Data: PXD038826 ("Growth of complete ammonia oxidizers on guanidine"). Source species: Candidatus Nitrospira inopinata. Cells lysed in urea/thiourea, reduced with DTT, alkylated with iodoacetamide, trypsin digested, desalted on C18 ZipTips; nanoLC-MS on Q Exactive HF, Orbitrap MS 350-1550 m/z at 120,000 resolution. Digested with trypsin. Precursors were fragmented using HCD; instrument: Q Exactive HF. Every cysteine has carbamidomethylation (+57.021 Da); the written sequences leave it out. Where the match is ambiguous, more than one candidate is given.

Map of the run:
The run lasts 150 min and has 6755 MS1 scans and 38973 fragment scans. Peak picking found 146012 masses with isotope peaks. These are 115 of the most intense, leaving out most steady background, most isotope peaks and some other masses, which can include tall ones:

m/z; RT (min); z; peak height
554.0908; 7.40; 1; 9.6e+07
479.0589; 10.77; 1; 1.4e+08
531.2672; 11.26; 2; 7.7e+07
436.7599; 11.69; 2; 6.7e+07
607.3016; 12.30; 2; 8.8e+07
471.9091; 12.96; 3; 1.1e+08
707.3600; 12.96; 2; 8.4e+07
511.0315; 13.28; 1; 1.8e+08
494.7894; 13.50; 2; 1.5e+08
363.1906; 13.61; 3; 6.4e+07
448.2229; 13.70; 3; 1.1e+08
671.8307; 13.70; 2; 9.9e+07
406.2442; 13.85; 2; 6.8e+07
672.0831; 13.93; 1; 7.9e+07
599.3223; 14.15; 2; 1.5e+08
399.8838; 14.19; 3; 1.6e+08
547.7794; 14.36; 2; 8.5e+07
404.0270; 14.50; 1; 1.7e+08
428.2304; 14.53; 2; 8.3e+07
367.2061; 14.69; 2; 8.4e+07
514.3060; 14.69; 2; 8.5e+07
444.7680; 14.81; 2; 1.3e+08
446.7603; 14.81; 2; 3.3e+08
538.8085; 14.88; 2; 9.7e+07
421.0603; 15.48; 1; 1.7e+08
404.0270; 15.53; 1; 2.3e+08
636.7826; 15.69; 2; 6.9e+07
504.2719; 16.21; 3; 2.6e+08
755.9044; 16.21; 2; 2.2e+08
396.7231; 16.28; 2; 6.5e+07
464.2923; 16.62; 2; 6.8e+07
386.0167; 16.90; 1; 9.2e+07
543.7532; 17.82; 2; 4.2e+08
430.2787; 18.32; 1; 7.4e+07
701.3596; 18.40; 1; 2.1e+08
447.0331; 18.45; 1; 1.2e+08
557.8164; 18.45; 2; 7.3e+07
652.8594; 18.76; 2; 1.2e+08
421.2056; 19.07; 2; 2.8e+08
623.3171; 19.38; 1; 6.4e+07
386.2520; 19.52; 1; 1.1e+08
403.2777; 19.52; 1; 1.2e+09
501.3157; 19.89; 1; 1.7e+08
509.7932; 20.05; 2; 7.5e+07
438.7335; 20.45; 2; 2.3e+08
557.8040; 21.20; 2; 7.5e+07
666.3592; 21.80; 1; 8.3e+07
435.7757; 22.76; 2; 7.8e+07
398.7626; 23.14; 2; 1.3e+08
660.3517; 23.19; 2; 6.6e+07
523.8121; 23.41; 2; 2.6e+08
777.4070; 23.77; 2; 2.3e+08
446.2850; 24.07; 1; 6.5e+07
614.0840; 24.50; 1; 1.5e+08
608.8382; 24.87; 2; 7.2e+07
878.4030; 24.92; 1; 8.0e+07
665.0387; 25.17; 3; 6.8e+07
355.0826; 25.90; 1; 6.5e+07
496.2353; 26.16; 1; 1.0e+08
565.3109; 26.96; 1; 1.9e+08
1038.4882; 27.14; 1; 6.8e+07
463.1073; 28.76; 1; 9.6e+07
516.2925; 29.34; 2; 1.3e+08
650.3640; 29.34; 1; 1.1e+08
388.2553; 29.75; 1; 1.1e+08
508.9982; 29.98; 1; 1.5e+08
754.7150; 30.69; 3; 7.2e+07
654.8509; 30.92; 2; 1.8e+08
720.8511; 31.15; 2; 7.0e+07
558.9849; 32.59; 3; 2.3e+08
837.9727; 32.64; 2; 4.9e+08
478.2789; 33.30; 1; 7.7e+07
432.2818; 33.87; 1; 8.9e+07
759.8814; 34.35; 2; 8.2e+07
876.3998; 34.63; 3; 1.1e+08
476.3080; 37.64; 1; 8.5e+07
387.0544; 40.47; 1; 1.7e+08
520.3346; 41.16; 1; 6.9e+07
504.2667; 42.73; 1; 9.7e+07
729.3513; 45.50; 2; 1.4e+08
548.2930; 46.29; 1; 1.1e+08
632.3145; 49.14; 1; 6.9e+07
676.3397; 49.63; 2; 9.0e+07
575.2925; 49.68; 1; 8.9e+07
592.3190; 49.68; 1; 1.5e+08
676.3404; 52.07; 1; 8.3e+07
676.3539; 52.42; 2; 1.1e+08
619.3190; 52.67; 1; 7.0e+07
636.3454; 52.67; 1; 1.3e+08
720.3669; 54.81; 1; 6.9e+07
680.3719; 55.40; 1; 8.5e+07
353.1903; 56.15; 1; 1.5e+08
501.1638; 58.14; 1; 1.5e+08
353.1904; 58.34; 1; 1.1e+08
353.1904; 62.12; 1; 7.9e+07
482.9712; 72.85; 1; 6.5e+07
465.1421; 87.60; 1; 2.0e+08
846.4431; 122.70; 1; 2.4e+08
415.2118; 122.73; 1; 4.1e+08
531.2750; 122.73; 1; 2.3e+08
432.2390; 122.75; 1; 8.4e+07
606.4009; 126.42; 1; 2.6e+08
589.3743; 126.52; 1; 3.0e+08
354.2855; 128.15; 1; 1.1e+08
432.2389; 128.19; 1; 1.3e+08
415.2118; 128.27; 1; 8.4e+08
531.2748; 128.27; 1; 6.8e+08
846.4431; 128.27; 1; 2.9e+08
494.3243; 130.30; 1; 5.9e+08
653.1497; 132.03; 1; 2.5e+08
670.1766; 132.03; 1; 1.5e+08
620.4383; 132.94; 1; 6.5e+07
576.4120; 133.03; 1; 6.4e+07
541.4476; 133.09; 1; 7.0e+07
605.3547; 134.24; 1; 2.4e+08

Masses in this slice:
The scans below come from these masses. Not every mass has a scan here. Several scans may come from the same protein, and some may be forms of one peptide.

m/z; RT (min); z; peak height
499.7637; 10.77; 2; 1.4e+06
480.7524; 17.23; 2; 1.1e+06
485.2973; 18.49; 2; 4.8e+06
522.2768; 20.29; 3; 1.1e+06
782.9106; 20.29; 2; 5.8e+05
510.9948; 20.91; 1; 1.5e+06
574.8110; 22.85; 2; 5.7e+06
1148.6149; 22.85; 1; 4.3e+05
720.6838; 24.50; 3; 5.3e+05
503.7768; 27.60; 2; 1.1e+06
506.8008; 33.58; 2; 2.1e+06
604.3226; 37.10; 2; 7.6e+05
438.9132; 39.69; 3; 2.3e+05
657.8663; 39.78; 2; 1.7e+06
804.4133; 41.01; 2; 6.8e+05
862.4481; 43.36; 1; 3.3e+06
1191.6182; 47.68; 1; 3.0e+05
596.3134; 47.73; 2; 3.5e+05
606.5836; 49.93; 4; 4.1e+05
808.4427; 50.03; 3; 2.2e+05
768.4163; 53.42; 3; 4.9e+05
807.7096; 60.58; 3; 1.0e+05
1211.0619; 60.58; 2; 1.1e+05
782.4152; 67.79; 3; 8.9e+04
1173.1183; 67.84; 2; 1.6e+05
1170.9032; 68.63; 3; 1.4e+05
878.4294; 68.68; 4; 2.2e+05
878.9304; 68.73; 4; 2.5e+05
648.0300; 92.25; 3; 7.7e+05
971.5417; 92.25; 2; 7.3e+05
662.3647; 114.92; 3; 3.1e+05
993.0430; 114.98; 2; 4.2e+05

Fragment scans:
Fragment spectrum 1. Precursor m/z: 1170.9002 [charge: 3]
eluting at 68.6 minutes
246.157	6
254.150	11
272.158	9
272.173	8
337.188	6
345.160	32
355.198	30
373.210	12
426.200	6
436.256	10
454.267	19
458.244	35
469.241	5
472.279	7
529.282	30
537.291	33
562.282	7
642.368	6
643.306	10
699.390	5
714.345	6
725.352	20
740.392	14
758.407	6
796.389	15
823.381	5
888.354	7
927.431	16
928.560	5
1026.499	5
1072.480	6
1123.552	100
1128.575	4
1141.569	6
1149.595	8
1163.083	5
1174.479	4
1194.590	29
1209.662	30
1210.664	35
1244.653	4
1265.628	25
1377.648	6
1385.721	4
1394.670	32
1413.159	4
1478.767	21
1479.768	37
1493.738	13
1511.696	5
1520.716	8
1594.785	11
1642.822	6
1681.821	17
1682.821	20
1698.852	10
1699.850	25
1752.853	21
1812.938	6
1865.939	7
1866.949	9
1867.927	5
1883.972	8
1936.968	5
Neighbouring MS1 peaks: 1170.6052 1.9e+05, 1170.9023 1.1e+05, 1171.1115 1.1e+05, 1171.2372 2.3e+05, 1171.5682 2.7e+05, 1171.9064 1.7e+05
Peak assignments:
- 246.157: y2
- 537.291: y5
- 725.352: y7
- 796.389: y8
- 927.431: y9
- 1026.499: y10
- 1123.552: y11
- 562.282: y11 2+
- 1194.590: y12
- 1265.628: y13
- 1394.670: y14
- 1493.738: y15
- 1594.785: y16
- 1681.821: y17
- 1752.853: y18
- 1865.939: y19
- 1936.968: y20
- 272.158: b3
- 373.210: b4
- 472.279: b5
- 758.407: b8
- 1377.648: y14-NH3
- 1511.696: y30-NH3 2+
- 254.150: b3-H2O
- 355.198: b4-H2O
- 454.267: b5-H2O
- 740.392: b8-H2O
- 1682.821: y17 isotope
- 1866.949: y19 isotope
Peptide call: TVATVSQASENDLEEAIASTVEAAPVMAGMPGHAR [99%]
From: Lactaldehyde dehydrogenase (NITINOP_0497, A0A0S4KLY7, Candidatus Nitrospira)

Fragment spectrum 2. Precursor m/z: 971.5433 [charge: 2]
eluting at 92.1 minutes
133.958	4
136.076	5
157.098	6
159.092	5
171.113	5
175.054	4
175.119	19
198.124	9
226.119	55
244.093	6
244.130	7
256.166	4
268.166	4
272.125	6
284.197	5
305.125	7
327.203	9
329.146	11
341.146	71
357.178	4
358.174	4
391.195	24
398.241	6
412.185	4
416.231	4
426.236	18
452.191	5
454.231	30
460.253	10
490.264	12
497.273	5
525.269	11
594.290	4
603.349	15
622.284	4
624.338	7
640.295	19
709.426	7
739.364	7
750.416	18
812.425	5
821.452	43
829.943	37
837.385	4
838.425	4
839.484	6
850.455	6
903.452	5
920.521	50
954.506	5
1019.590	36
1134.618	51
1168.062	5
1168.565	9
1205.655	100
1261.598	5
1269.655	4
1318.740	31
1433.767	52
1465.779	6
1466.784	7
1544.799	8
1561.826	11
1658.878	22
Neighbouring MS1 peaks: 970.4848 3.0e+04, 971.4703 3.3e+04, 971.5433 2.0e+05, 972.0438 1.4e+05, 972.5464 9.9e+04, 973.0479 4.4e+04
Peak assignments:
- 175.119: y1
- 391.195: y3
- 490.264: y4
- 603.349: y5
- 750.416: y6
- 821.452: y7
- 920.521: y8
- 1019.590: y9
- 1134.618: y10
- 1205.655: y11
- 1318.740: y12
- 1433.767: y13
- 1561.826: y14
- 1658.878: y15
- 829.943: y15 2+
- 171.113: b2
- 284.197: b3
- 624.338: b6
- 1544.799: y14-NH3
- 198.124: internal PQ-CO
- 226.119: internal PQ
- 244.093: internal QD
- 268.166: internal GLP
- 341.146: internal PQD
- 357.178: internal QDI
- 454.231: internal LPQD
- 525.269: internal PQDIA
- 640.295: internal PQDIAD
Peptide call: LGLPQDIADVVAFLVSER [99%]
From: Uncharacterized oxidoreductase MexAM1_META1p0182 (NITINOP_0161, A0A0S4KL23, Candidatus Nitrospira)

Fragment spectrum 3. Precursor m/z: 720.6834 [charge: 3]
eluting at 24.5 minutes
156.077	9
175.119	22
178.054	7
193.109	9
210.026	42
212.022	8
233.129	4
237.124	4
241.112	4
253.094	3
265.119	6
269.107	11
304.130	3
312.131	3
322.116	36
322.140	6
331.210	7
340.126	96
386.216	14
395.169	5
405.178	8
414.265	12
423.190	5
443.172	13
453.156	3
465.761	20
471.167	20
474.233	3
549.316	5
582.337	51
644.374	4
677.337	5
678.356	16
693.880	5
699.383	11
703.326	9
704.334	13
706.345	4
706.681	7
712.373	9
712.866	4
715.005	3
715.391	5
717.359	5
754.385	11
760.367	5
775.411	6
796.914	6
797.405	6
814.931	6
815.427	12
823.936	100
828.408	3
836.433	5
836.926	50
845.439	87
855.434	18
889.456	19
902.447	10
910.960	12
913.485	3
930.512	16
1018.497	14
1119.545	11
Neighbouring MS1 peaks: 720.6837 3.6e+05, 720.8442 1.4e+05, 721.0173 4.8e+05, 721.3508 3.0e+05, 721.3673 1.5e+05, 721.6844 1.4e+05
Peak assignments:
- 175.119: y1
- 331.210: y3
- 930.512: y9
- 465.761: y9 2+
- 796.914: y15 2+
- 845.439: y16 2+
- 910.960: y17 2+
- 340.126: b3
- 471.167: b4
- 913.485: y9-NH3
- 678.356: y13-NH3 2+
- 836.433: y16-H2O 2+
- 836.926: y16-NH3 2+
- 902.447: y17-NH3 2+
- 322.116: b3-H2O
- 453.156: b4-H2O
- 312.131: a3
- 443.172: a4
- 715.005: precursor-NH3 3+
- 241.112: internal HM-CO
- 253.094: internal DH
- 269.107: internal HM
- 474.233: internal PYGGV
Peptide call: SDHMPYGGVK(carb)DSGLGREGVR [40%]
From: Lactaldehyde dehydrogenase (NITINOP_0497, A0A0S4KLY7, Candidatus Nitrospira), if the peptide is right

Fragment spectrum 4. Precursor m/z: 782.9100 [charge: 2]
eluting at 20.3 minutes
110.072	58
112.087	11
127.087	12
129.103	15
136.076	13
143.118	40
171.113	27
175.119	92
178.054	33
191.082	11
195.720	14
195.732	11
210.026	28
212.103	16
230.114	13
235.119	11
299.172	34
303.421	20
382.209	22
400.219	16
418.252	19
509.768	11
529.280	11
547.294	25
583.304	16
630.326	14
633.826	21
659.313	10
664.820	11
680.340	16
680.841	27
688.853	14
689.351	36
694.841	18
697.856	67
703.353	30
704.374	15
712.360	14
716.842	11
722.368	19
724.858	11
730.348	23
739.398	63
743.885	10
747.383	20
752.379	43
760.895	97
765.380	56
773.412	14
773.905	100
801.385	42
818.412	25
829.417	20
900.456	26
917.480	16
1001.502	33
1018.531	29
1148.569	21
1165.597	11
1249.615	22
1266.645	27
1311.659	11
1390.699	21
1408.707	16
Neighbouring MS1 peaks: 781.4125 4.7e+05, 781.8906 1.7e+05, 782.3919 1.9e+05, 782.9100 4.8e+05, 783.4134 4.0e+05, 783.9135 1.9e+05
Peak assignments:
- 175.119: y1
- 418.252: y3
- 818.412: y7
- 917.480: y8
- 509.768: y9 2+
- 1165.597: y10
- 583.304: y10 2+
- 1266.645: y11
- 633.826: y11 2+
- 697.856: y12 2+
- 171.113: b2
- 299.172: b3
- 400.219: b4
- 547.294: b5
- 1018.531: b10
- 1390.699: b13
- 659.313: y5-NH3
- 730.348: y6-NH3
- 801.385: y7-NH3
- 900.456: y8-NH3
- 1148.569: y10-NH3
- 1249.615: y11-NH3
- 688.853: y12-H2O 2+
- 382.209: b4-H2O
- 529.280: b5-H2O
- 630.326: b6-H2O
- 1001.502: b10-NH3
- 143.118: a2
- 773.905: precursor-H2O 2+
- 212.103: internal QT-H2O
- 230.114: internal QT
- 112.087: imm(R-NH3)
Peptide call: AVQTFTVAAEESRR [99%]
From: Lactaldehyde dehydrogenase (NITINOP_0497, A0A0S4KLY7, Candidatus Nitrospira)

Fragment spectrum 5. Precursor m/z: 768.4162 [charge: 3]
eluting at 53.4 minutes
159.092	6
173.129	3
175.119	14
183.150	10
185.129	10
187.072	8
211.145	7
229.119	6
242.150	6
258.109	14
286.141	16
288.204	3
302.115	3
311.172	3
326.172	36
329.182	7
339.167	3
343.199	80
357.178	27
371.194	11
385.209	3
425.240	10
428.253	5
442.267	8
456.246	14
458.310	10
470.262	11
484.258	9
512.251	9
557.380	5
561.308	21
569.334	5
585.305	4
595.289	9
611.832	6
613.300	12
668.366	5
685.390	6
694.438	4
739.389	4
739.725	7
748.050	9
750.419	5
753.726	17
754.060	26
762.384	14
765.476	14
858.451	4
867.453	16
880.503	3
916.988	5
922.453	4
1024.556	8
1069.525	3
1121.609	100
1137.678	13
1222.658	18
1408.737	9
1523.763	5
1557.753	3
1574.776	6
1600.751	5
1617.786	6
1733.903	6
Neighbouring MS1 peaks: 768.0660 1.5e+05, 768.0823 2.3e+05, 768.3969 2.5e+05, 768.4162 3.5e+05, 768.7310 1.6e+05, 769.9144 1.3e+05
Peak assignments:
- 175.119: y1
- 288.204: y2
- 458.310: y4
- 557.380: y5
- 694.438: y6
- 765.476: y7
- 880.503: y8
- 1024.556: y10
- 1121.609: y11
- 561.308: y11 2+
- 1222.658: y12
- 611.832: y12 2+
- 1408.737: y13
- 1523.763: y14
- 762.384: y14 2+
- 1733.903: y16
- 867.453: y16 2+
- 916.988: y17 2+
- 185.129: b2
- 242.150: b3
- 371.194: b4
- 470.262: b5
- 569.334: b6
- 858.451: y16-H2O 2+
- 343.199: a4
- 442.267: a5
- 183.150: internal PL-CO
- 187.072: internal GE
- 211.145: internal PL
- 229.119: internal EV
- 258.109: internal AGE
- 286.141: internal GEV
- 302.115: internal DW
- 326.172: internal PLD
- 357.178: internal AGEV
- 385.209: internal GEVV
- 425.240: internal EVVP
- 512.251: internal PLDW
- 613.300: internal PLDWT
- 159.092: imm(W)
Peptide call: IAGEVVPLDWTPGSDAHVGILR picked at isotope +1 [99%]
From: Lactaldehyde dehydrogenase (NITINOP_0497, A0A0S4KLY7, Candidatus Nitrospira)

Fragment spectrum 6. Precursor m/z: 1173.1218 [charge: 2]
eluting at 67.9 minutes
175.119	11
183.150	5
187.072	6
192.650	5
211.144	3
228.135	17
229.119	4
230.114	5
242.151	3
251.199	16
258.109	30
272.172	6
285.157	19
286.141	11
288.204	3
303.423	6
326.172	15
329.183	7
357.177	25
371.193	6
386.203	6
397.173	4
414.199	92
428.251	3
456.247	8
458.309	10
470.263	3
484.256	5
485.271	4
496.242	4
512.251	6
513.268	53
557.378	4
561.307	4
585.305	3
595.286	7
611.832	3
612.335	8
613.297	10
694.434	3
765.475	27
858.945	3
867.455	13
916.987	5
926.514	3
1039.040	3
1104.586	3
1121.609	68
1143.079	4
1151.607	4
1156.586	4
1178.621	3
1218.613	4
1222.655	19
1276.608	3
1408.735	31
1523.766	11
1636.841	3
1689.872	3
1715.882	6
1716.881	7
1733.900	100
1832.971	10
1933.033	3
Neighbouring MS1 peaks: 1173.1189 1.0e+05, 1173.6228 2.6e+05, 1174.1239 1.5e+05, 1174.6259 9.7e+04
Peak assignments:
- 175.119: y1
- 288.204: y2
- 458.309: y4
- 557.378: y5
- 694.434: y6
- 765.475: y7
- 1121.609: y11
- 561.307: y11 2+
- 1222.655: y12
- 611.832: y12 2+
- 1408.735: y13
- 1523.766: y14
- 1636.841: y15
- 1733.900: y16
- 867.455: y16 2+
- 1832.971: y17
- 916.987: y17 2+
- 228.135: b2
- 285.157: b3
- 414.199: b4
- 513.268: b5
- 612.335: b6
- 1104.586: y11-NH3
- 1715.882: y16-H2O
- 1716.881: y16-NH3
- 858.945: y16-NH3 2+
- 386.203: a4
- 485.271: a5
- 183.150: internal PL-CO
- 187.072: internal GE
- 211.144: internal PL
- 229.119: internal EV
- 258.109: internal AGE
- 286.141: internal GEV
- 326.172: internal PLD
- 357.177: internal AGEV
- 512.251: internal PLDW
- 613.297: internal PLDWT
Peptide call: (carb)-IAGEVVPLDWTPGSDAHVGILR [90%]
From: Lactaldehyde dehydrogenase (NITINOP_0497, A0A0S4KLY7, Candidatus Nitrospira)

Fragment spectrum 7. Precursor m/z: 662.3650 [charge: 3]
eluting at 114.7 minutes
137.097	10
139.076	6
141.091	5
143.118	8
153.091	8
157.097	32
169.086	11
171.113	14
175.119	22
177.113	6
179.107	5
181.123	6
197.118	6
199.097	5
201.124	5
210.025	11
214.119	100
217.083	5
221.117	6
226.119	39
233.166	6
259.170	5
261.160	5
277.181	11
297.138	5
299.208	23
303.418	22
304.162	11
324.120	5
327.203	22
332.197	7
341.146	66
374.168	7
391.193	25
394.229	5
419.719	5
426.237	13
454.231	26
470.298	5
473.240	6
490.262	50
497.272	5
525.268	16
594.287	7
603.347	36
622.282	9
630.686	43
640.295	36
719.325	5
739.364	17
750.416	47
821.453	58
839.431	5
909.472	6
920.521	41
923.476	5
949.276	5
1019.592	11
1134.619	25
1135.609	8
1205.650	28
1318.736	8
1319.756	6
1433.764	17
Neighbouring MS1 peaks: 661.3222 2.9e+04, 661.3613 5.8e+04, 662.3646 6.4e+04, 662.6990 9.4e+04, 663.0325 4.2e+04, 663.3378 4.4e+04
Relative to scan 2, this peptide measures about 43.00 Da heavier. Shared peaks include that scan's y6, y7, y8, y9, y10, y11, y12 and y13. Moved by the same mass: that scan's b2 to 214.119, b3 to 327.203.
Peak assignments:
- 175.119: y1
- 304.162: y2
- 391.193: y3
- 490.262: y4
- 603.347: y5
- 750.416: y6
- 821.453: y7
- 920.521: y8
- 1019.592: y9
- 1134.619: y10
- 1205.650: y11
- 1318.736: y12
- 1433.764: y13
- 157.097: b1
- 214.119: b2
- 327.203: b3
- 374.168: y3-NH3
- 473.240: y4-NH3
- 299.208: a3
- 143.118: internal GL-CO
- 171.113: internal GL
- 217.083: internal SE
- 226.119: internal PQ
- 233.166: internal FL-CO
- 261.160: internal FL
- 332.197: internal AFL
- 341.146: internal PQD
- 454.231: internal LPQD
- 525.268: internal PQDIA
- 640.295: internal PQDIAD
Peptide call: (carb)-LGLPQDIADVVAFLVSER [85%]
From: Uncharacterized oxidoreductase MexAM1_META1p0182 (NITINOP_0161, A0A0S4KL23, Candidatus Nitrospira)

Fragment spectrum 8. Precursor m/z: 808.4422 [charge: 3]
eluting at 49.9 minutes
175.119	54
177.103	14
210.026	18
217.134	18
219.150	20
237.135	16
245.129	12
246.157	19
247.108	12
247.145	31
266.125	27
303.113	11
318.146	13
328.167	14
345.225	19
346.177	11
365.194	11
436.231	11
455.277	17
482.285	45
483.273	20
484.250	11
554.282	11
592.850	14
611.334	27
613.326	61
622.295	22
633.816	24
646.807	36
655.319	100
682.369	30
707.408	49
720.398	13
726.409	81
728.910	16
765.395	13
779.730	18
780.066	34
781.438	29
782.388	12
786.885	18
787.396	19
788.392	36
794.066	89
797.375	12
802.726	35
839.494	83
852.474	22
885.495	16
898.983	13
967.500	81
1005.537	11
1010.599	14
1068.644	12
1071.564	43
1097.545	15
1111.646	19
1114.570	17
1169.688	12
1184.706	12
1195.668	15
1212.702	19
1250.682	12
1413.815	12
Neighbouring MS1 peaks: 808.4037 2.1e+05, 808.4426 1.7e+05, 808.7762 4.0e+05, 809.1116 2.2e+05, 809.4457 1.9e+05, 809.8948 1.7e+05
Peak assignments:
- 175.119: y1
- 246.157: y2
- 345.225: y3
- 482.285: y4
- 613.326: y5
- 726.409: y6
- 839.494: y7
- 1010.599: y8
- 1111.646: y9
- 1212.702: y10
- 728.910: y12 2+
- 247.145: b2
- 483.273: b4
- 611.334: b5
- 682.369: b6
- 781.438: b7
- 852.474: b8
- 967.500: b9
- 484.250: b9 2+
- 1195.668: y10-NH3
- 720.398: y12-NH3 2+
- 219.150: a2
- 455.277: a4
- 217.134: internal PF-CO
- 237.135: internal VH
- 245.129: internal PF
- 266.125: internal HQ
- 328.167: internal PFT-H2O
- 346.177: internal PFT
- 365.194: internal VHQ
- 436.231: internal VHQA
Peptide call: VFVHQAVADPFTTK(carb)LLMHVAR [90%]
From: Lactaldehyde dehydrogenase (NITINOP_0497, A0A0S4KLY7, Candidatus Nitrospira)

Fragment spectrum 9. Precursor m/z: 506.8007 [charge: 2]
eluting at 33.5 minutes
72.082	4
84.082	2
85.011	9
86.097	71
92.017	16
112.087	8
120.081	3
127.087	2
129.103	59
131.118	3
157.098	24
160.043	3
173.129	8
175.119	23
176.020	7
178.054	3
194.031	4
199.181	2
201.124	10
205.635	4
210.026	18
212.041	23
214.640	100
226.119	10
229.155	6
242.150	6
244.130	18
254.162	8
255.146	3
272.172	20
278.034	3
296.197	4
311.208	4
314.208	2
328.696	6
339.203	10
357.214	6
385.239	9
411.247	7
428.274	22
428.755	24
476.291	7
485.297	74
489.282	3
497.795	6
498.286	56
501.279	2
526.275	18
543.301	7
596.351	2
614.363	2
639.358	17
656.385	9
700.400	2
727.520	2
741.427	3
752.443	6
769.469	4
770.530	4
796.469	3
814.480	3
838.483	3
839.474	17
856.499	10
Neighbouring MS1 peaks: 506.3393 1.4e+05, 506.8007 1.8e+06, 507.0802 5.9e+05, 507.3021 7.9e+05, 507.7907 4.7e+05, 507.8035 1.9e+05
Peak assignments:
- 175.119: y1
- 272.172: y2
- 428.274: y3
- 543.301: y4
- 656.385: y5
- 328.696: y5 2+
- 769.469: y6
- 385.239: y6 2+
- 856.499: y7
- 428.755: y7 2+
- 157.098: b1
- 244.130: b2
- 357.214: b3
- 741.427: b6
- 838.483: b7
- 254.162: y2-H2O
- 255.146: y2-NH3
- 411.247: y3-NH3
- 526.275: y4-NH3
- 639.358: y5-NH3
- 752.443: y6-NH3
- 839.474: y7-NH3
- 226.119: b2-H2O
- 339.203: b3-H2O
- 129.103: a1
- 497.795: precursor-H2O 2+
- 498.286: precursor-NH3 2+
- 173.129: internal SL-CO
- 201.124: internal SL
- 296.197: internal SLI-H2O
- 314.208: internal SLI
- 86.097: imm(L/I)
- 112.087: imm(R-NH3)
Peptide call: (carb)-ISLIDRPR [90%]
From: Putative Phosphate-binding protein PstS (NITINOP_2211, A0A0S4KTT4, Candidatus Nitrospira)

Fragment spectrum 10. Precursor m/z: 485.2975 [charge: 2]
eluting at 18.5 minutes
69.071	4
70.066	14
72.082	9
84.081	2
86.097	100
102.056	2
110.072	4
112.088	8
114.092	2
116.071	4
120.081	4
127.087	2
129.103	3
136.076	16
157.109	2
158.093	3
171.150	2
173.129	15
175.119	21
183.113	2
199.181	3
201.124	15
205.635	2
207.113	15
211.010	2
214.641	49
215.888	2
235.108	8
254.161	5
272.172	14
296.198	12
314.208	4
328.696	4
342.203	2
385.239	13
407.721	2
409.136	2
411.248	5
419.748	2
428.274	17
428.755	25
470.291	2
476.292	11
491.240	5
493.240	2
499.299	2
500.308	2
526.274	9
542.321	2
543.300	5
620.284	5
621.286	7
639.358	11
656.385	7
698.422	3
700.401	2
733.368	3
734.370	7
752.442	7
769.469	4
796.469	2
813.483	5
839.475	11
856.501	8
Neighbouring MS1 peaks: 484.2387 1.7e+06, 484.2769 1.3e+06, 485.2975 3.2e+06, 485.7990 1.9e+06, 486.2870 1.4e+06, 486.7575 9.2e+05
Relative to scan 9, this peptide measures about 43.01 Da lighter. The peaks in common include that scan's y3, y4, y5, y5 2+, y6, y6 2+, y7 and y7 2+. Moved by the same mass: scan 9's b2 to 201.124, b3 to 314.208, b6 to 698.422.
Peak assignments:
- 175.119: y1
- 272.172: y2
- 428.274: y3
- 543.300: y4
- 656.385: y5
- 328.696: y5 2+
- 769.469: y6
- 385.239: y6 2+
- 856.501: y7
- 428.755: y7 2+
- 201.124: b2
- 314.208: b3
- 542.321: b5
- 698.422: b6
- 157.109: y1-H2O
- 158.093: y1-NH3
- 254.161: y2-H2O
- 411.248: y3-NH3
- 526.274: y4-NH3
- 639.358: y5-NH3
- 752.442: y6-NH3
- 839.475: y7-NH3
- 419.748: y7-H2O 2+
- 183.113: b2-H2O
- 296.198: b3-H2O
- 173.129: a2
- 476.292: precursor-H2O 2+
- 342.203: internal LID
- 70.066: imm(P)
- 86.097: imm(L/I)
- 112.088: imm(R-NH3)
Peptide call: ISLIDRPR [99%]
From: Putative Phosphate-binding protein PstS (NITINOP_2211, A0A0S4KTT4, Candidatus Nitrospira)

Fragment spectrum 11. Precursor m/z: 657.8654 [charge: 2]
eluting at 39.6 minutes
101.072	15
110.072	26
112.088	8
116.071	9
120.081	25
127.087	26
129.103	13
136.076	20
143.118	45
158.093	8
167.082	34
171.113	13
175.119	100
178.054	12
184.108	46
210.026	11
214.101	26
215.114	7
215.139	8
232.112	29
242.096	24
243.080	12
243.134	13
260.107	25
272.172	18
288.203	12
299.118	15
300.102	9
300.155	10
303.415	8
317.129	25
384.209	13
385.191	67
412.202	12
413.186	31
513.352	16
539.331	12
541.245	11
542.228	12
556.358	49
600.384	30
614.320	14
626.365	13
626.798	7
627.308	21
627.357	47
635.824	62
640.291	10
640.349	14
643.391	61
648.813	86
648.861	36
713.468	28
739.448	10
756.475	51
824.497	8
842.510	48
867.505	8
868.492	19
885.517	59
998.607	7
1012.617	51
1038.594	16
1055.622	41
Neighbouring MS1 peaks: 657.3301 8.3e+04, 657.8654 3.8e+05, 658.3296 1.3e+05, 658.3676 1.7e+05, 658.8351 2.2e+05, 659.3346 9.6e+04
Peak assignments:
- 175.119: y1
- 556.358: y4
- 643.391: y5
- 756.475: y6
- 885.517: y7
- 998.607: y8
- 1055.622: y9
- 260.107: b2
- 317.129: b3
- 158.093: y1-NH3
- 539.331: y4-NH3
- 626.365: y5-NH3
- 739.448: y6-NH3
- 867.505: y7-H2O
- 868.492: y7-NH3
- 1038.594: y9-NH3
- 242.096: b2-H2O
- 243.080: b2-NH3
- 299.118: b3-H2O
- 300.102: b3-NH3
- 412.202: b4-H2O
- 413.186: b4-NH3
- 541.245: b5-H2O
- 542.228: b5-NH3
- 101.072: a1
- 232.112: a2
- 648.861: precursor-H2O 2+
- 143.118: internal GI-CO
- 171.113: internal GI
- 215.139: internal IE-CO
- 243.134: internal IE
- 300.155: internal GIE
- 112.088: imm(R-NH3)
Peptide call: QMGIELSPLK(carb)R [85%]
From: Uncharacterized oxidoreductase MexAM1_META1p0182 (NITINOP_0161, A0A0S4KL23, Candidatus Nitrospira)

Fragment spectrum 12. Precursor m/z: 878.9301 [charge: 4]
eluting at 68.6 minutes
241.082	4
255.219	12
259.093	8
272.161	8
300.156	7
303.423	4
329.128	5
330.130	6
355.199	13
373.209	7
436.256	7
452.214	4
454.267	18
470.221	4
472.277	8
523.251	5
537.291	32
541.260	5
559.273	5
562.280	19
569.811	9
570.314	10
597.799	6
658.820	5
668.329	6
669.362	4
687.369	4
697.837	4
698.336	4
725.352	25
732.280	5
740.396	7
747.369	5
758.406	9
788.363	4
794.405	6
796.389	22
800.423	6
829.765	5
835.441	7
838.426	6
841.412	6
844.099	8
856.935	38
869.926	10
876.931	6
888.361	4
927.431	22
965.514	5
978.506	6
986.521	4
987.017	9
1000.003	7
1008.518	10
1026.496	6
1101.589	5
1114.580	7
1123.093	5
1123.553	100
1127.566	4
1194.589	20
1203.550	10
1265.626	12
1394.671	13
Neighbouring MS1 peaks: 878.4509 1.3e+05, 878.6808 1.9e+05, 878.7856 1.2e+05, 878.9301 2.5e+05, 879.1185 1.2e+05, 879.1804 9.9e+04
Peak assignments:
- 537.291: y5
- 668.329: y6
- 725.352: y7
- 796.389: y8
- 927.431: y9
- 1026.496: y10
- 1123.553: y11
- 562.280: y11 2+
- 1194.589: y12
- 597.799: y12 2+
- 1265.626: y13
- 1394.671: y14
- 697.837: y14 2+
- 747.369: y15 2+
- 841.412: y17 2+
- 876.931: y18 2+
- 272.161: b3
- 373.209: b4
- 472.277: b5
- 687.369: b7
- 758.406: b8
- 1203.550: b12
- 355.199: b4-H2O
- 454.267: b5-H2O
- 669.362: b7-H2O
- 740.396: b8-H2O
- 241.082: internal EE-H2O
- 259.093: internal EE
- 300.156: internal VEA
- 330.130: internal EEA
- 698.336: y14 2+ isotope
Peptide call: TVATVSQASENDLEEAIASTVEAAPVMAGMPGHAR picked at isotope +2 [98%]
From: Lactaldehyde dehydrogenase (NITINOP_0497, A0A0S4KLY7, Candidatus Nitrospira)

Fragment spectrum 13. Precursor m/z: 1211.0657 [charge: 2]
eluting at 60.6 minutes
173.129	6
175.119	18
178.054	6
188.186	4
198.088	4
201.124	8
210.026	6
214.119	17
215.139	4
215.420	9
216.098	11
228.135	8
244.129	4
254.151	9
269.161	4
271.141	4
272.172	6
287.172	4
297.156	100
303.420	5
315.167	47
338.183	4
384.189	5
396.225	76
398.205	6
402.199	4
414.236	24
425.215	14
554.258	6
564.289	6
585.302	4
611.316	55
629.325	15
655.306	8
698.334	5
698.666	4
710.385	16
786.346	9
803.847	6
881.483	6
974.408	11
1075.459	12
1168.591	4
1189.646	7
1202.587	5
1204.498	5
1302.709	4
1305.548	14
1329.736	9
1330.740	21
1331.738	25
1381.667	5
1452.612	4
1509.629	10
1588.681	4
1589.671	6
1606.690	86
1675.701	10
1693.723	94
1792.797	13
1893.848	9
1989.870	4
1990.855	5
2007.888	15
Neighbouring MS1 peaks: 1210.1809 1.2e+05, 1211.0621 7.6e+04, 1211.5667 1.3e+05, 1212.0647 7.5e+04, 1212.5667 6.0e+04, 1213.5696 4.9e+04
Peak assignments:
- 175.119: y1
- 338.183: y2
- 425.215: y3
- 554.258: y4
- 655.306: y5
- 786.346: y6
- 974.408: y8
- 1075.459: y9
- 1204.498: y10
- 1305.548: y11
- 1452.612: y12
- 1509.629: y13
- 1606.690: y14
- 803.847: y14 2+
- 1693.723: y15
- 1792.797: y16
- 1893.848: y17
- 2007.888: y18
- 214.119: b2
- 315.167: b3
- 414.236: b4
- 629.325: b6
- 1588.681: y14-H2O
- 1589.671: y14-NH3
- 1675.701: y15-H2O
- 1989.870: y18-H2O
- 1990.855: y18-NH3
- 297.156: b3-H2O
- 396.225: b4-H2O
- 611.316: b6-H2O
- 710.385: b7-H2O
- 287.172: a3
- 173.129: internal TV-CO
- 198.088: internal NT-H2O
- 201.124: internal TV
- 215.139: internal IT
- 216.098: internal NT
- 402.199: internal NTVS
Peptide call: (carb)-GITVNTVSPGFTETGMMTESYR [90%]
From: Uncharacterized oxidoreductase MexAM1_META1p0182 (NITINOP_0161, A0A0S4KL23, Candidatus Nitrospira)

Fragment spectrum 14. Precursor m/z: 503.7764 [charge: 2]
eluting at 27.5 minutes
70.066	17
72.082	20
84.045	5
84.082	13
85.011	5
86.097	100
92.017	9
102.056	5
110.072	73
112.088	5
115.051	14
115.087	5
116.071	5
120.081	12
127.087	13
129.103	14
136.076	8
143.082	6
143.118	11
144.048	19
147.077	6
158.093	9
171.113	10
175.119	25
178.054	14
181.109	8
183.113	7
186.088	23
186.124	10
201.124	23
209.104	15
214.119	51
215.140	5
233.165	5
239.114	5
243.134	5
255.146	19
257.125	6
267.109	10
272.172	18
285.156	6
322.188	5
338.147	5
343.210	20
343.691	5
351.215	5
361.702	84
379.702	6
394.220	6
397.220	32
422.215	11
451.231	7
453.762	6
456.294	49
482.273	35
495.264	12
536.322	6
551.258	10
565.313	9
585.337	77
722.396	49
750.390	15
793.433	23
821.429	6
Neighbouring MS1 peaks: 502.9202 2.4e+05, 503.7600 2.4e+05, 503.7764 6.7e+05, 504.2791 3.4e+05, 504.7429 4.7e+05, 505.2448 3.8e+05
Peak assignments:
- 175.119: y1
- 272.172: y2
- 343.210: y3
- 456.294: y4
- 585.337: y5
- 722.396: y6
- 361.702: y6 2+
- 793.433: y7
- 397.220: y7 2+
- 453.762: y8 2+
- 214.119: b2
- 285.156: b3
- 422.215: b4
- 551.258: b5
- 158.093: y1-NH3
- 255.146: y2-NH3
- 186.124: a2
- 394.220: a4
- 495.264: precursor-NH3 2+
- 181.109: internal AH-CO
- 209.104: internal AH
- 215.140: internal EL-CO
- 239.114: internal HE-CO
- 243.134: internal EL
- 267.109: internal HE
- 322.188: internal LAH
- 338.147: internal AHE
- 451.231: internal LAHE
- 70.066: imm(P)
- 84.045: imm(E-H2O)
- 86.097: imm(L/I)
- 102.056: imm(E)
- 110.072: imm(H)
- 112.088: imm(R-NH3)
Peptide call: (carb)-GLAHELAPR [90%]
From: Uncharacterized oxidoreductase MexAM1_META1p0182 (NITINOP_0161, A0A0S4KL23, Candidatus Nitrospira)

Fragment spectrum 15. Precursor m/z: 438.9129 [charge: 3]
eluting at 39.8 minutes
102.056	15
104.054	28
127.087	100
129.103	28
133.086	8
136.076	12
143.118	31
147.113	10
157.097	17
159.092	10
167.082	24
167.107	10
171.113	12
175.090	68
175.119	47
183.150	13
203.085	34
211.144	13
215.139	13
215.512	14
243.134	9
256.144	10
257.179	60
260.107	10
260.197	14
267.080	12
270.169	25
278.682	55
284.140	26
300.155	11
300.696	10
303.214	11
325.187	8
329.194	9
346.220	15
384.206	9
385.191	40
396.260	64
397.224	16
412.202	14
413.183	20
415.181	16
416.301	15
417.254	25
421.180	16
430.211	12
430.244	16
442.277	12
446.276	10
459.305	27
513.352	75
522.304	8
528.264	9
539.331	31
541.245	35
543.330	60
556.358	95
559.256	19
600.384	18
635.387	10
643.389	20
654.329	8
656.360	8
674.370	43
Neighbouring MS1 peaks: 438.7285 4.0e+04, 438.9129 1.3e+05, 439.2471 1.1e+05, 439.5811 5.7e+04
The same neutral mass as scan 11, in a different charge state and at about the same time. Recurring here: scan 11's b2, y1, y4 and y5.
Peak assignments:
- 175.119: y1
- 346.220: y2
- 459.305: y3
- 556.358: y4
- 278.682: y4 2+
- 643.389: y5
- 260.107: b2
- 430.211: b4
- 559.256: b5
- 329.194: y2-NH3
- 442.277: y3-NH3
- 539.331: y4-NH3
- 270.169: y4-NH3 2+
- 412.202: b4-H2O
- 413.183: b4-NH3
- 541.245: b5-H2O
- 654.329: b6-H2O
- 300.155: internal GIE
- 102.056: imm(E)
- 104.054: imm(M)
Peptide call: QMGIELSPLK(carb)R [90%]
From: Uncharacterized oxidoreductase MexAM1_META1p0182 (NITINOP_0161, A0A0S4KL23, Candidatus Nitrospira)

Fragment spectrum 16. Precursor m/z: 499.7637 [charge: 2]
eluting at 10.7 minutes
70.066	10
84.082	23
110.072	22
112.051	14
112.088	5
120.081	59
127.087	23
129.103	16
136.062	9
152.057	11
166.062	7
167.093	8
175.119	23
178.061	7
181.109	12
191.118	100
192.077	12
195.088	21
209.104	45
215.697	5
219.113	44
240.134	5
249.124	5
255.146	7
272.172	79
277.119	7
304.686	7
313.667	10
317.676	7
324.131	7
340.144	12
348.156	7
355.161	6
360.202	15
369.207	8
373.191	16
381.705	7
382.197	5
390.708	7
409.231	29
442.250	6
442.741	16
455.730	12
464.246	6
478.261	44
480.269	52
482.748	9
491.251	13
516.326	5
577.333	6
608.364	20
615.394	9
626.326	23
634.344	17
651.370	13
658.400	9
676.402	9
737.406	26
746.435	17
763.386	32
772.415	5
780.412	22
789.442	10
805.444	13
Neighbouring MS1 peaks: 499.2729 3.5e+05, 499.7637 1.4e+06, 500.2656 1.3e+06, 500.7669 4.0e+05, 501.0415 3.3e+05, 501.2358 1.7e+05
Peak assignments:
- 175.119: y1
- 272.172: y2
- 409.231: y3
- 480.269: y4
- 651.370: y5
- 780.412: y6
- 390.708: y6 2+
- 464.246: y7 2+
- 219.113: b2
- 348.156: b3
- 255.146: y2-NH3
- 634.344: y5-NH3
- 317.676: y5-NH3 2+
- 763.386: y6-NH3
- 381.705: y6-H2O 2+
- 382.197: y6-NH3 2+
- 455.730: y7-NH3 2+
- 191.118: a2
- 491.251: precursor-NH3 2+
- 181.109: internal AH-CO
- 209.104: internal AH
- 249.124: internal FE-CO
- 277.119: internal FE
- 70.066: imm(P)
- 110.072: imm(H)
- 112.088: imm(R-NH3)
- 120.081: imm(F)
Peptide call: AFEK(carb)AHPR [90%]
From: Putative Phosphate-binding protein PstS (NITINOP_2211, A0A0S4KTT4, Candidatus Nitrospira)

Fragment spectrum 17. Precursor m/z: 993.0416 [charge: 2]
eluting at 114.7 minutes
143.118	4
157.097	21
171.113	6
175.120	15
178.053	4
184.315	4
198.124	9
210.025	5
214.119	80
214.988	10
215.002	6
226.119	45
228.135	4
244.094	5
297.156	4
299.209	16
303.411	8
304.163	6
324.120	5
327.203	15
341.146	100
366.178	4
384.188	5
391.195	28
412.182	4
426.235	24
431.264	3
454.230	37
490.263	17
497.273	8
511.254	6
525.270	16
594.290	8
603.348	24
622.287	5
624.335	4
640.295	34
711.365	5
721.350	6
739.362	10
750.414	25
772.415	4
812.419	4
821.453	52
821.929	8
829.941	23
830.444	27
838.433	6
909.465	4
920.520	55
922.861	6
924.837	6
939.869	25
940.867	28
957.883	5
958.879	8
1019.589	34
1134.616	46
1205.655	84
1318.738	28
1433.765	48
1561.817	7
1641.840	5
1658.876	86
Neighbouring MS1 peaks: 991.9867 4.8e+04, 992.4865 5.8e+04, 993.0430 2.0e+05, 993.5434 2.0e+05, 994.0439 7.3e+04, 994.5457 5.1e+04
The same neutral mass as scan 7, at another charge and at about the same time. Shared peaks include scan 7's y6, y7, y8, y9, y10, y11, y12 and y13.
Peak assignments:
- 175.120: y1
- 304.163: y2
- 391.195: y3
- 490.263: y4
- 603.348: y5
- 750.414: y6
- 821.453: y7
- 920.520: y8
- 1019.589: y9
- 1134.616: y10
- 1205.655: y11
- 1318.738: y12
- 1433.765: y13
- 1561.817: y14
- 1658.876: y15
- 829.941: y15 2+
- 157.097: b1
- 214.119: b2
- 327.203: b3
- 772.415: y14-H2O 2+
- 1641.840: y15-NH3
- 299.209: a3
- 143.118: internal GL-CO
- 171.113: internal GL
- 198.124: internal PQ-CO
- 226.119: internal PQ
- 244.094: internal QD
- 341.146: internal PQD
- 431.264: internal VAFL
- 454.230: internal LPQD
- 525.270: internal PQDIA
- 640.295: internal PQDIAD
- 830.444: y15 2+ isotope
Peptide call: (carb)-LGLPQDIADVVAFLVSER [90%]
From: Uncharacterized oxidoreductase MexAM1_META1p0182 (NITINOP_0161, A0A0S4KL23, Candidatus Nitrospira)

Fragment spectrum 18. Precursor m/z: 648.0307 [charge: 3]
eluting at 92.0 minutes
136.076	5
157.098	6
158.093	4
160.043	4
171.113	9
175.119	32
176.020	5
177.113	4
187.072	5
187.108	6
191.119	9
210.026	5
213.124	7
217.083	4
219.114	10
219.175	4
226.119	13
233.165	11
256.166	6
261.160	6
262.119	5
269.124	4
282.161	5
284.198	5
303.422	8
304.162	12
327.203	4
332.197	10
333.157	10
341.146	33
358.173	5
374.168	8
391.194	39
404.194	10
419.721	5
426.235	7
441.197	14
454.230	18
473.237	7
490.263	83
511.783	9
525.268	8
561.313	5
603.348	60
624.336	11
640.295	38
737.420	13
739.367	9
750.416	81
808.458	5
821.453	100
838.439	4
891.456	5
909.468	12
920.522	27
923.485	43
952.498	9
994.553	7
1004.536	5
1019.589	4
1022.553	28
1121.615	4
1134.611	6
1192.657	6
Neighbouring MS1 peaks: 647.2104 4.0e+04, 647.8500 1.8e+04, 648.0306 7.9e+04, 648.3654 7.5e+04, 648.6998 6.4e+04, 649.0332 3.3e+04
The same neutral mass as scan 2, at another charge and at about the same time. Shared peaks include scan 2's y3, y4, y5, y6, y7, y8, y9 and y10.
Peak assignments:
- 175.119: y1
- 304.162: y2
- 391.194: y3
- 490.263: y4
- 603.348: y5
- 750.416: y6
- 821.453: y7
- 920.522: y8
- 1019.589: y9
- 1134.611: y10
- 171.113: b2
- 284.198: b3
- 624.336: b6
- 737.420: b7
- 808.458: b8
- 923.485: b9
- 1022.553: b10
- 1121.615: b11
- 1192.657: b12
- 158.093: y1-NH3
- 374.168: y3-NH3
- 473.237: y4-NH3
- 1004.536: b10-H2O
- 994.553: a10
- 187.072: internal AD
- 187.108: internal VS
- 191.119: internal AF-CO
- 217.083: internal SE
- 219.114: internal AF
- 226.119: internal PQ
- 233.165: internal FL-CO
- 261.160: internal FL
- 332.197: internal AFL
- 341.146: internal PQD
- 454.230: internal LPQD
- 525.268: internal PQDIA
- 640.295: internal PQDIAD
Peptide call: LGLPQDIADVVAFLVSER [99%]
From: Uncharacterized oxidoreductase MexAM1_META1p0182 (NITINOP_0161, A0A0S4KL23, Candidatus Nitrospira)

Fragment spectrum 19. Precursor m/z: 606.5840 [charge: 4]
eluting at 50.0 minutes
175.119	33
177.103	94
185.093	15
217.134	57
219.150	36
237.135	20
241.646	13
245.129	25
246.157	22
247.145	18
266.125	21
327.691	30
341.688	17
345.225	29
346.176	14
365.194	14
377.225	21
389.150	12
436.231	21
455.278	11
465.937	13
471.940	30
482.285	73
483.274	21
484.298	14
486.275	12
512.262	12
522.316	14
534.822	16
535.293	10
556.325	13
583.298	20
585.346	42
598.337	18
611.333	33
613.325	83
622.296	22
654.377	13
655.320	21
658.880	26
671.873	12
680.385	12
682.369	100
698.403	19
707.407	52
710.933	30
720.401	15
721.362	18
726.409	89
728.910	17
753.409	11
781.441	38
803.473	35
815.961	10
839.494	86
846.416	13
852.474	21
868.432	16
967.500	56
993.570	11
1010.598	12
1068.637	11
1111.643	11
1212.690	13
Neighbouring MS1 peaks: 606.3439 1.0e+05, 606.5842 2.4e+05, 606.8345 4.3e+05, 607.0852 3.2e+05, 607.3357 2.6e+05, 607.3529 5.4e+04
The same neutral mass as scan 8, at another charge and at about the same time. The peaks in common include that scan's y4, y5, y6, y7, y8, y9, y10 and y12 2+.
Peak assignments:
- 175.119: y1
- 246.157: y2
- 345.225: y3
- 482.285: y4
- 241.646: y4 2+
- 613.325: y5
- 726.409: y6
- 839.494: y7
- 1010.598: y8
- 1111.643: y9
- 556.325: y9 2+
- 1212.690: y10
- 680.385: y11 2+
- 728.910: y12 2+
- 486.275: y12 3+
- 247.145: b2
- 483.274: b4
- 611.333: b5
- 682.369: b6
- 341.688: b6 2+
- 781.441: b7
- 852.474: b8
- 967.500: b9
- 993.570: y8-NH3
- 598.337: y10-NH3 2+
- 671.873: y11-NH3 2+
- 720.401: y12-NH3 2+
- 219.150: a2
- 455.278: a4
- 654.377: a6
- 217.134: internal PF-CO
- 237.135: internal VH
- 245.129: internal PF
- 266.125: internal HQ
- 346.176: internal PFT
- 365.194: internal VHQ
- 436.231: internal VHQA
- 512.262: internal FVHQ
Peptide call: VFVHQAVADPFTTK(carb)LLMHVAR [90%]
From: Lactaldehyde dehydrogenase (NITINOP_0497, A0A0S4KLY7, Candidatus Nitrospira)

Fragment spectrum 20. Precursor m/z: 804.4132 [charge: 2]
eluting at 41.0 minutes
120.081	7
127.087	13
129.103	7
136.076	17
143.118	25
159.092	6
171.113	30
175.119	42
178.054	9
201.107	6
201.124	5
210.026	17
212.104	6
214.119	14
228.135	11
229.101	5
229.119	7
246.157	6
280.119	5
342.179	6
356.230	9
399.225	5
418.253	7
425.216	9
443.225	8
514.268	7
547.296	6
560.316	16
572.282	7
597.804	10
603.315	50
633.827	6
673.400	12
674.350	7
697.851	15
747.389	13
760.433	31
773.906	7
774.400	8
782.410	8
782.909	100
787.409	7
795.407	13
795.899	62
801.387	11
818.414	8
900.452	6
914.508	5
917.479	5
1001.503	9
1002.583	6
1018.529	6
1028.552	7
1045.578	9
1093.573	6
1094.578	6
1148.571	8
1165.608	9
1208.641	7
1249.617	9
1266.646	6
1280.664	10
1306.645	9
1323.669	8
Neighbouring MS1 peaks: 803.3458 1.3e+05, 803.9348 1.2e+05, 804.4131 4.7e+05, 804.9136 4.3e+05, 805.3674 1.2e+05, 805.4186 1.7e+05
Compared with scan 4, the neutral mass is about 43.01 Da heavier. Shared peaks include that scan's y1, y3, y7, y8, y10, y11, y11 2+ and y12 2+. Shifted by that mass: that scan's b2 to 214.119, b3 to 342.179, b4 to 443.225.
Peak assignments:
- 175.119: y1
- 418.253: y3
- 547.296: y4
- 818.414: y7
- 917.479: y8
- 1018.529: y9
- 1165.608: y10
- 1266.646: y11
- 633.827: y11 2+
- 697.851: y12 2+
- 214.119: b2
- 342.179: b3
- 443.225: b4
- 801.387: y7-NH3
- 900.452: y8-NH3
- 1001.503: y9-NH3
- 1148.571: y10-NH3
- 1249.617: y11-NH3
- 425.216: b4-H2O
- 572.282: b5-H2O
- 795.407: precursor-H2O 2+
- 795.899: precursor-NH3 2+
- 120.081: imm(F)
Peptide call: (carb)-AVQTFTVAAEESRR [85%]
From: Lactaldehyde dehydrogenase (NITINOP_0497, A0A0S4KLY7, Candidatus Nitrospira)

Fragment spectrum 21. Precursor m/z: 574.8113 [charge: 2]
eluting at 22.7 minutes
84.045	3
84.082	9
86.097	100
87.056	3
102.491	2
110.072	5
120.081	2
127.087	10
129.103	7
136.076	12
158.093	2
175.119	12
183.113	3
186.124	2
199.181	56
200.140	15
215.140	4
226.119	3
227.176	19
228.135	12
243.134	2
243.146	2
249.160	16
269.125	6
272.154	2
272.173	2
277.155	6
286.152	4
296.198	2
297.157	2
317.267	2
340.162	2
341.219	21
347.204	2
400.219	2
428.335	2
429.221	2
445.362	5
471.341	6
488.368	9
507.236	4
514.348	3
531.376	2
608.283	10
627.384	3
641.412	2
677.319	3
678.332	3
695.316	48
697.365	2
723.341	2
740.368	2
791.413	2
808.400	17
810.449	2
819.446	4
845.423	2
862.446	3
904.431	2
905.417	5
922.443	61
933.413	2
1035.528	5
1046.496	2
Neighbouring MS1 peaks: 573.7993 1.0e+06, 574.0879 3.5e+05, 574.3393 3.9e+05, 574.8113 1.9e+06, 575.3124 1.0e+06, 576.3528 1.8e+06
Peak assignments:
- 175.119: y1
- 347.204: y3
- 507.236: y4
- 608.283: y5
- 695.316: y6
- 808.400: y7
- 922.443: y8
- 1035.528: y9
- 227.176: b2
- 341.219: b3
- 158.093: y1-NH3
- 904.431: y8-H2O
- 905.417: y8-NH3
- 199.181: a2
- 200.140: internal IN-CO
- 228.135: internal IN
- 86.097: imm(L/I)
- 87.056: imm(N)
Peptide call: IINISTCATR [99%]
From: Uncharacterized oxidoreductase MexAM1_META1p0182 (NITINOP_0161, A0A0S4KL23, Candidatus Nitrospira)

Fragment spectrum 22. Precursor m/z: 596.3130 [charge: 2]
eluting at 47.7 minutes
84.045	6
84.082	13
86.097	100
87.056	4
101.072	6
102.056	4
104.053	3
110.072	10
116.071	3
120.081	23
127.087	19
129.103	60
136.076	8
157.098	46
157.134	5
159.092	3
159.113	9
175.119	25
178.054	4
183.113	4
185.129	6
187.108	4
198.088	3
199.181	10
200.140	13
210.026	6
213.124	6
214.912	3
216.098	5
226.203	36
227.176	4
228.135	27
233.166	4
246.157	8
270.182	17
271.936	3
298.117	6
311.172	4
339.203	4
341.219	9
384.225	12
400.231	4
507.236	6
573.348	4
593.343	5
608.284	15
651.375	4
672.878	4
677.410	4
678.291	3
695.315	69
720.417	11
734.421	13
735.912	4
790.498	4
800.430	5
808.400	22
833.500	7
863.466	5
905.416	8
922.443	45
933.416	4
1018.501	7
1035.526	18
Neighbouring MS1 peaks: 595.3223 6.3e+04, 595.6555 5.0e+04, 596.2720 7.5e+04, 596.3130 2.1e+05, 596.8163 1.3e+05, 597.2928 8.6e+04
Relative to scan 21, this peptide measures about 43.00 Da heavier. Recurring here: that scan's y1, y4, y5, y6, y7, y8 and y9. Moved by the same mass: that scan's b2 to 270.182, b3 to 384.225.
Peak assignments:
- 175.119: y1
- 507.236: y4
- 608.284: y5
- 695.315: y6
- 808.400: y7
- 922.443: y8
- 1035.526: y9
- 157.098: b1
- 270.182: b2
- 384.225: b3
- 678.291: y6-NH3
- 905.416: y8-NH3
- 1018.501: y9-NH3
- 129.103: a1
- 200.140: internal IN-CO
- 228.135: internal IN
- 341.219: internal INI
- 86.097: imm(L/I)
- 87.056: imm(N)
Peptide call: (carb)-IINISTCATR [85%]
From: Uncharacterized oxidoreductase MexAM1_META1p0182 (NITINOP_0161, A0A0S4KL23, Candidatus Nitrospira)

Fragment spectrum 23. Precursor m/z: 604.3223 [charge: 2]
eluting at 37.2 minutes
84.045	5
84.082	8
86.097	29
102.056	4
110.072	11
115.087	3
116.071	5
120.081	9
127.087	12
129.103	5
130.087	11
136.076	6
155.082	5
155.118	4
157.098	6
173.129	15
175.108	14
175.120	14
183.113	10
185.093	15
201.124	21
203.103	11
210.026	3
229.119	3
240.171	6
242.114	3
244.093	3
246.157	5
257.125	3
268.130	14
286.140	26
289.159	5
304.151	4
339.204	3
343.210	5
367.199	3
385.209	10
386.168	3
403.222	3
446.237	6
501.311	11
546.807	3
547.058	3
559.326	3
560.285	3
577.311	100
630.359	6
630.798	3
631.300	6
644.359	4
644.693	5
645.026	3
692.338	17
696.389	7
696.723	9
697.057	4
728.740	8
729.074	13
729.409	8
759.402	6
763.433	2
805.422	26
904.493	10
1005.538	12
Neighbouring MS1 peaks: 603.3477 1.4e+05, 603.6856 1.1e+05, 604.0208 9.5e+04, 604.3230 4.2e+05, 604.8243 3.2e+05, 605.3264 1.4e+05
Peak assignments:
- 175.120: y1
- 577.311: y5
- 289.159: y5 2+
- 692.338: y6
- 805.422: y7
- 904.493: y8
- 1005.538: y9
- 203.103: b2
- 304.151: b3
- 403.222: b4
- 560.285: y5-NH3
- 185.093: b2-H2O
- 286.140: b3-H2O
- 385.209: b4-H2O
- 175.108: a2
- 173.129: internal TV-CO
- 183.113: internal TV-H2O
- 201.124: internal TV
- 229.119: internal ID
- 86.097: imm(L/I)
- 120.081: imm(F)
Peptide call: TTTVIDPFTGR [99%]
From: Lactaldehyde dehydrogenase (NITINOP_0497, A0A0S4KLY7, Candidatus Nitrospira)

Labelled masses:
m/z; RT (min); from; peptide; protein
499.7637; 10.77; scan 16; AFEK(carb)AHPR; Putative Phosphate-binding protein PstS (A0A0S4KTT4)
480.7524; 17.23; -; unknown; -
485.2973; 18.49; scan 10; ISLIDRPR; Putative Phosphate-binding protein PstS (A0A0S4KTT4)
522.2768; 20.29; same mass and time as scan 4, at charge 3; AVQTFTVAAEESRR; Lactaldehyde dehydrogenase (A0A0S4KLY7)
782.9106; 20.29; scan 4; AVQTFTVAAEESRR; Lactaldehyde dehydrogenase (A0A0S4KLY7)
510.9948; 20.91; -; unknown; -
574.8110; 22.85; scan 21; IINISTCATR; Uncharacterized oxidoreductase MexAM1_META1p0182 (A0A0S4KL23)
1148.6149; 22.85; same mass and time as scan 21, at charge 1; IINISTCATR; Uncharacterized oxidoreductase MexAM1_META1p0182 (A0A0S4KL23)
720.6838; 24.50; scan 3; SDHMPYGGVK(carb)DSGLGREGVR (only a guess); Lactaldehyde dehydrogenase (A0A0S4KLY7), if the peptide is right
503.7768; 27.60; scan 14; (carb)-GLAHELAPR; Uncharacterized oxidoreductase MexAM1_META1p0182 (A0A0S4KL23)
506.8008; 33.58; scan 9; (carb)-ISLIDRPR; Putative Phosphate-binding protein PstS (A0A0S4KTT4)
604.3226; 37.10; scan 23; TTTVIDPFTGR; Lactaldehyde dehydrogenase (A0A0S4KLY7)
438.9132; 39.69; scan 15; QMGIELSPLK(carb)R; Uncharacterized oxidoreductase MexAM1_META1p0182 (A0A0S4KL23)
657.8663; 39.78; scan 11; QMGIELSPLK(carb)R; Uncharacterized oxidoreductase MexAM1_META1p0182 (A0A0S4KL23)
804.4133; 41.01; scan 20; (carb)-AVQTFTVAAEESRR; Lactaldehyde dehydrogenase (A0A0S4KLY7)
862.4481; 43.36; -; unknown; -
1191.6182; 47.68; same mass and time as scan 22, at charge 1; (carb)-IINISTCATR; Uncharacterized oxidoreductase MexAM1_META1p0182 (A0A0S4KL23)
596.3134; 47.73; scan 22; (carb)-IINISTCATR; Uncharacterized oxidoreductase MexAM1_META1p0182 (A0A0S4KL23)
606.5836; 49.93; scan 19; VFVHQAVADPFTTK(carb)LLMHVAR; Lactaldehyde dehydrogenase (A0A0S4KLY7)
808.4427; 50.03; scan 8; VFVHQAVADPFTTK(carb)LLMHVAR; Lactaldehyde dehydrogenase (A0A0S4KLY7)
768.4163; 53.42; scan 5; IAGEVVPLDWTPGSDAHVGILR picked at isotope +1; Lactaldehyde dehydrogenase (A0A0S4KLY7)
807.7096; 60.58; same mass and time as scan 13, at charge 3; (carb)-GITVNTVSPGFTETGMMTESYR; Uncharacterized oxidoreductase MexAM1_META1p0182 (A0A0S4KL23)
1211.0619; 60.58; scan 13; (carb)-GITVNTVSPGFTETGMMTESYR; Uncharacterized oxidoreductase MexAM1_META1p0182 (A0A0S4KL23)
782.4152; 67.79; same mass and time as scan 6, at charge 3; (carb)-IAGEVVPLDWTPGSDAHVGILR; Lactaldehyde dehydrogenase (A0A0S4KLY7)
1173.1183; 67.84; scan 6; (carb)-IAGEVVPLDWTPGSDAHVGILR; Lactaldehyde dehydrogenase (A0A0S4KLY7)
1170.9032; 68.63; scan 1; TVATVSQASENDLEEAIASTVEAAPVMAGMPGHAR; Lactaldehyde dehydrogenase (A0A0S4KLY7)
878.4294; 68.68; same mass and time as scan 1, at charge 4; TVATVSQASENDLEEAIASTVEAAPVMAGMPGHAR; Lactaldehyde dehydrogenase (A0A0S4KLY7)
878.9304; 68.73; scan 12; TVATVSQASENDLEEAIASTVEAAPVMAGMPGHAR picked at isotope +2; Lactaldehyde dehydrogenase (A0A0S4KLY7)
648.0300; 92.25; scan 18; LGLPQDIADVVAFLVSER; Uncharacterized oxidoreductase MexAM1_META1p0182 (A0A0S4KL23)
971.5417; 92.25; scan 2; LGLPQDIADVVAFLVSER; Uncharacterized oxidoreductase MexAM1_META1p0182 (A0A0S4KL23)
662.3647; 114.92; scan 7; (carb)-LGLPQDIADVVAFLVSER; Uncharacterized oxidoreductase MexAM1_META1p0182 (A0A0S4KL23)
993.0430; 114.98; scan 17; (carb)-LGLPQDIADVVAFLVSER; Uncharacterized oxidoreductase MexAM1_META1p0182 (A0A0S4KL23)

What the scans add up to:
- Scans 1, 4, 5, 6, 8, 12, 19, 20 and 23: 5 peptides of Lactaldehyde dehydrogenase (NITINOP_0497, A0A0S4KLY7, Candidatus Nitrospira). These scans cover residues 19-64, 104-139 and 288-308 of its 480 residues. Scan 3 may belong here too.
- Scans 2, 7, 11, 13, 14, 15, 17, 18, 21 and 22: 5 peptides of Uncharacterized oxidoreductase MexAM1_META1p0182 (NITINOP_0161, A0A0S4KL23, Candidatus Nitrospira). These scans cover residues 136-145 and 167-226 of its 243 residues.
- Scans 9, 10 and 16: 2 peptides of Putative Phosphate-binding protein PstS (NITINOP_2211, A0A0S4KTT4, Candidatus Nitrospira). These scans cover residues 49-56 and 139-146 of its 273 residues.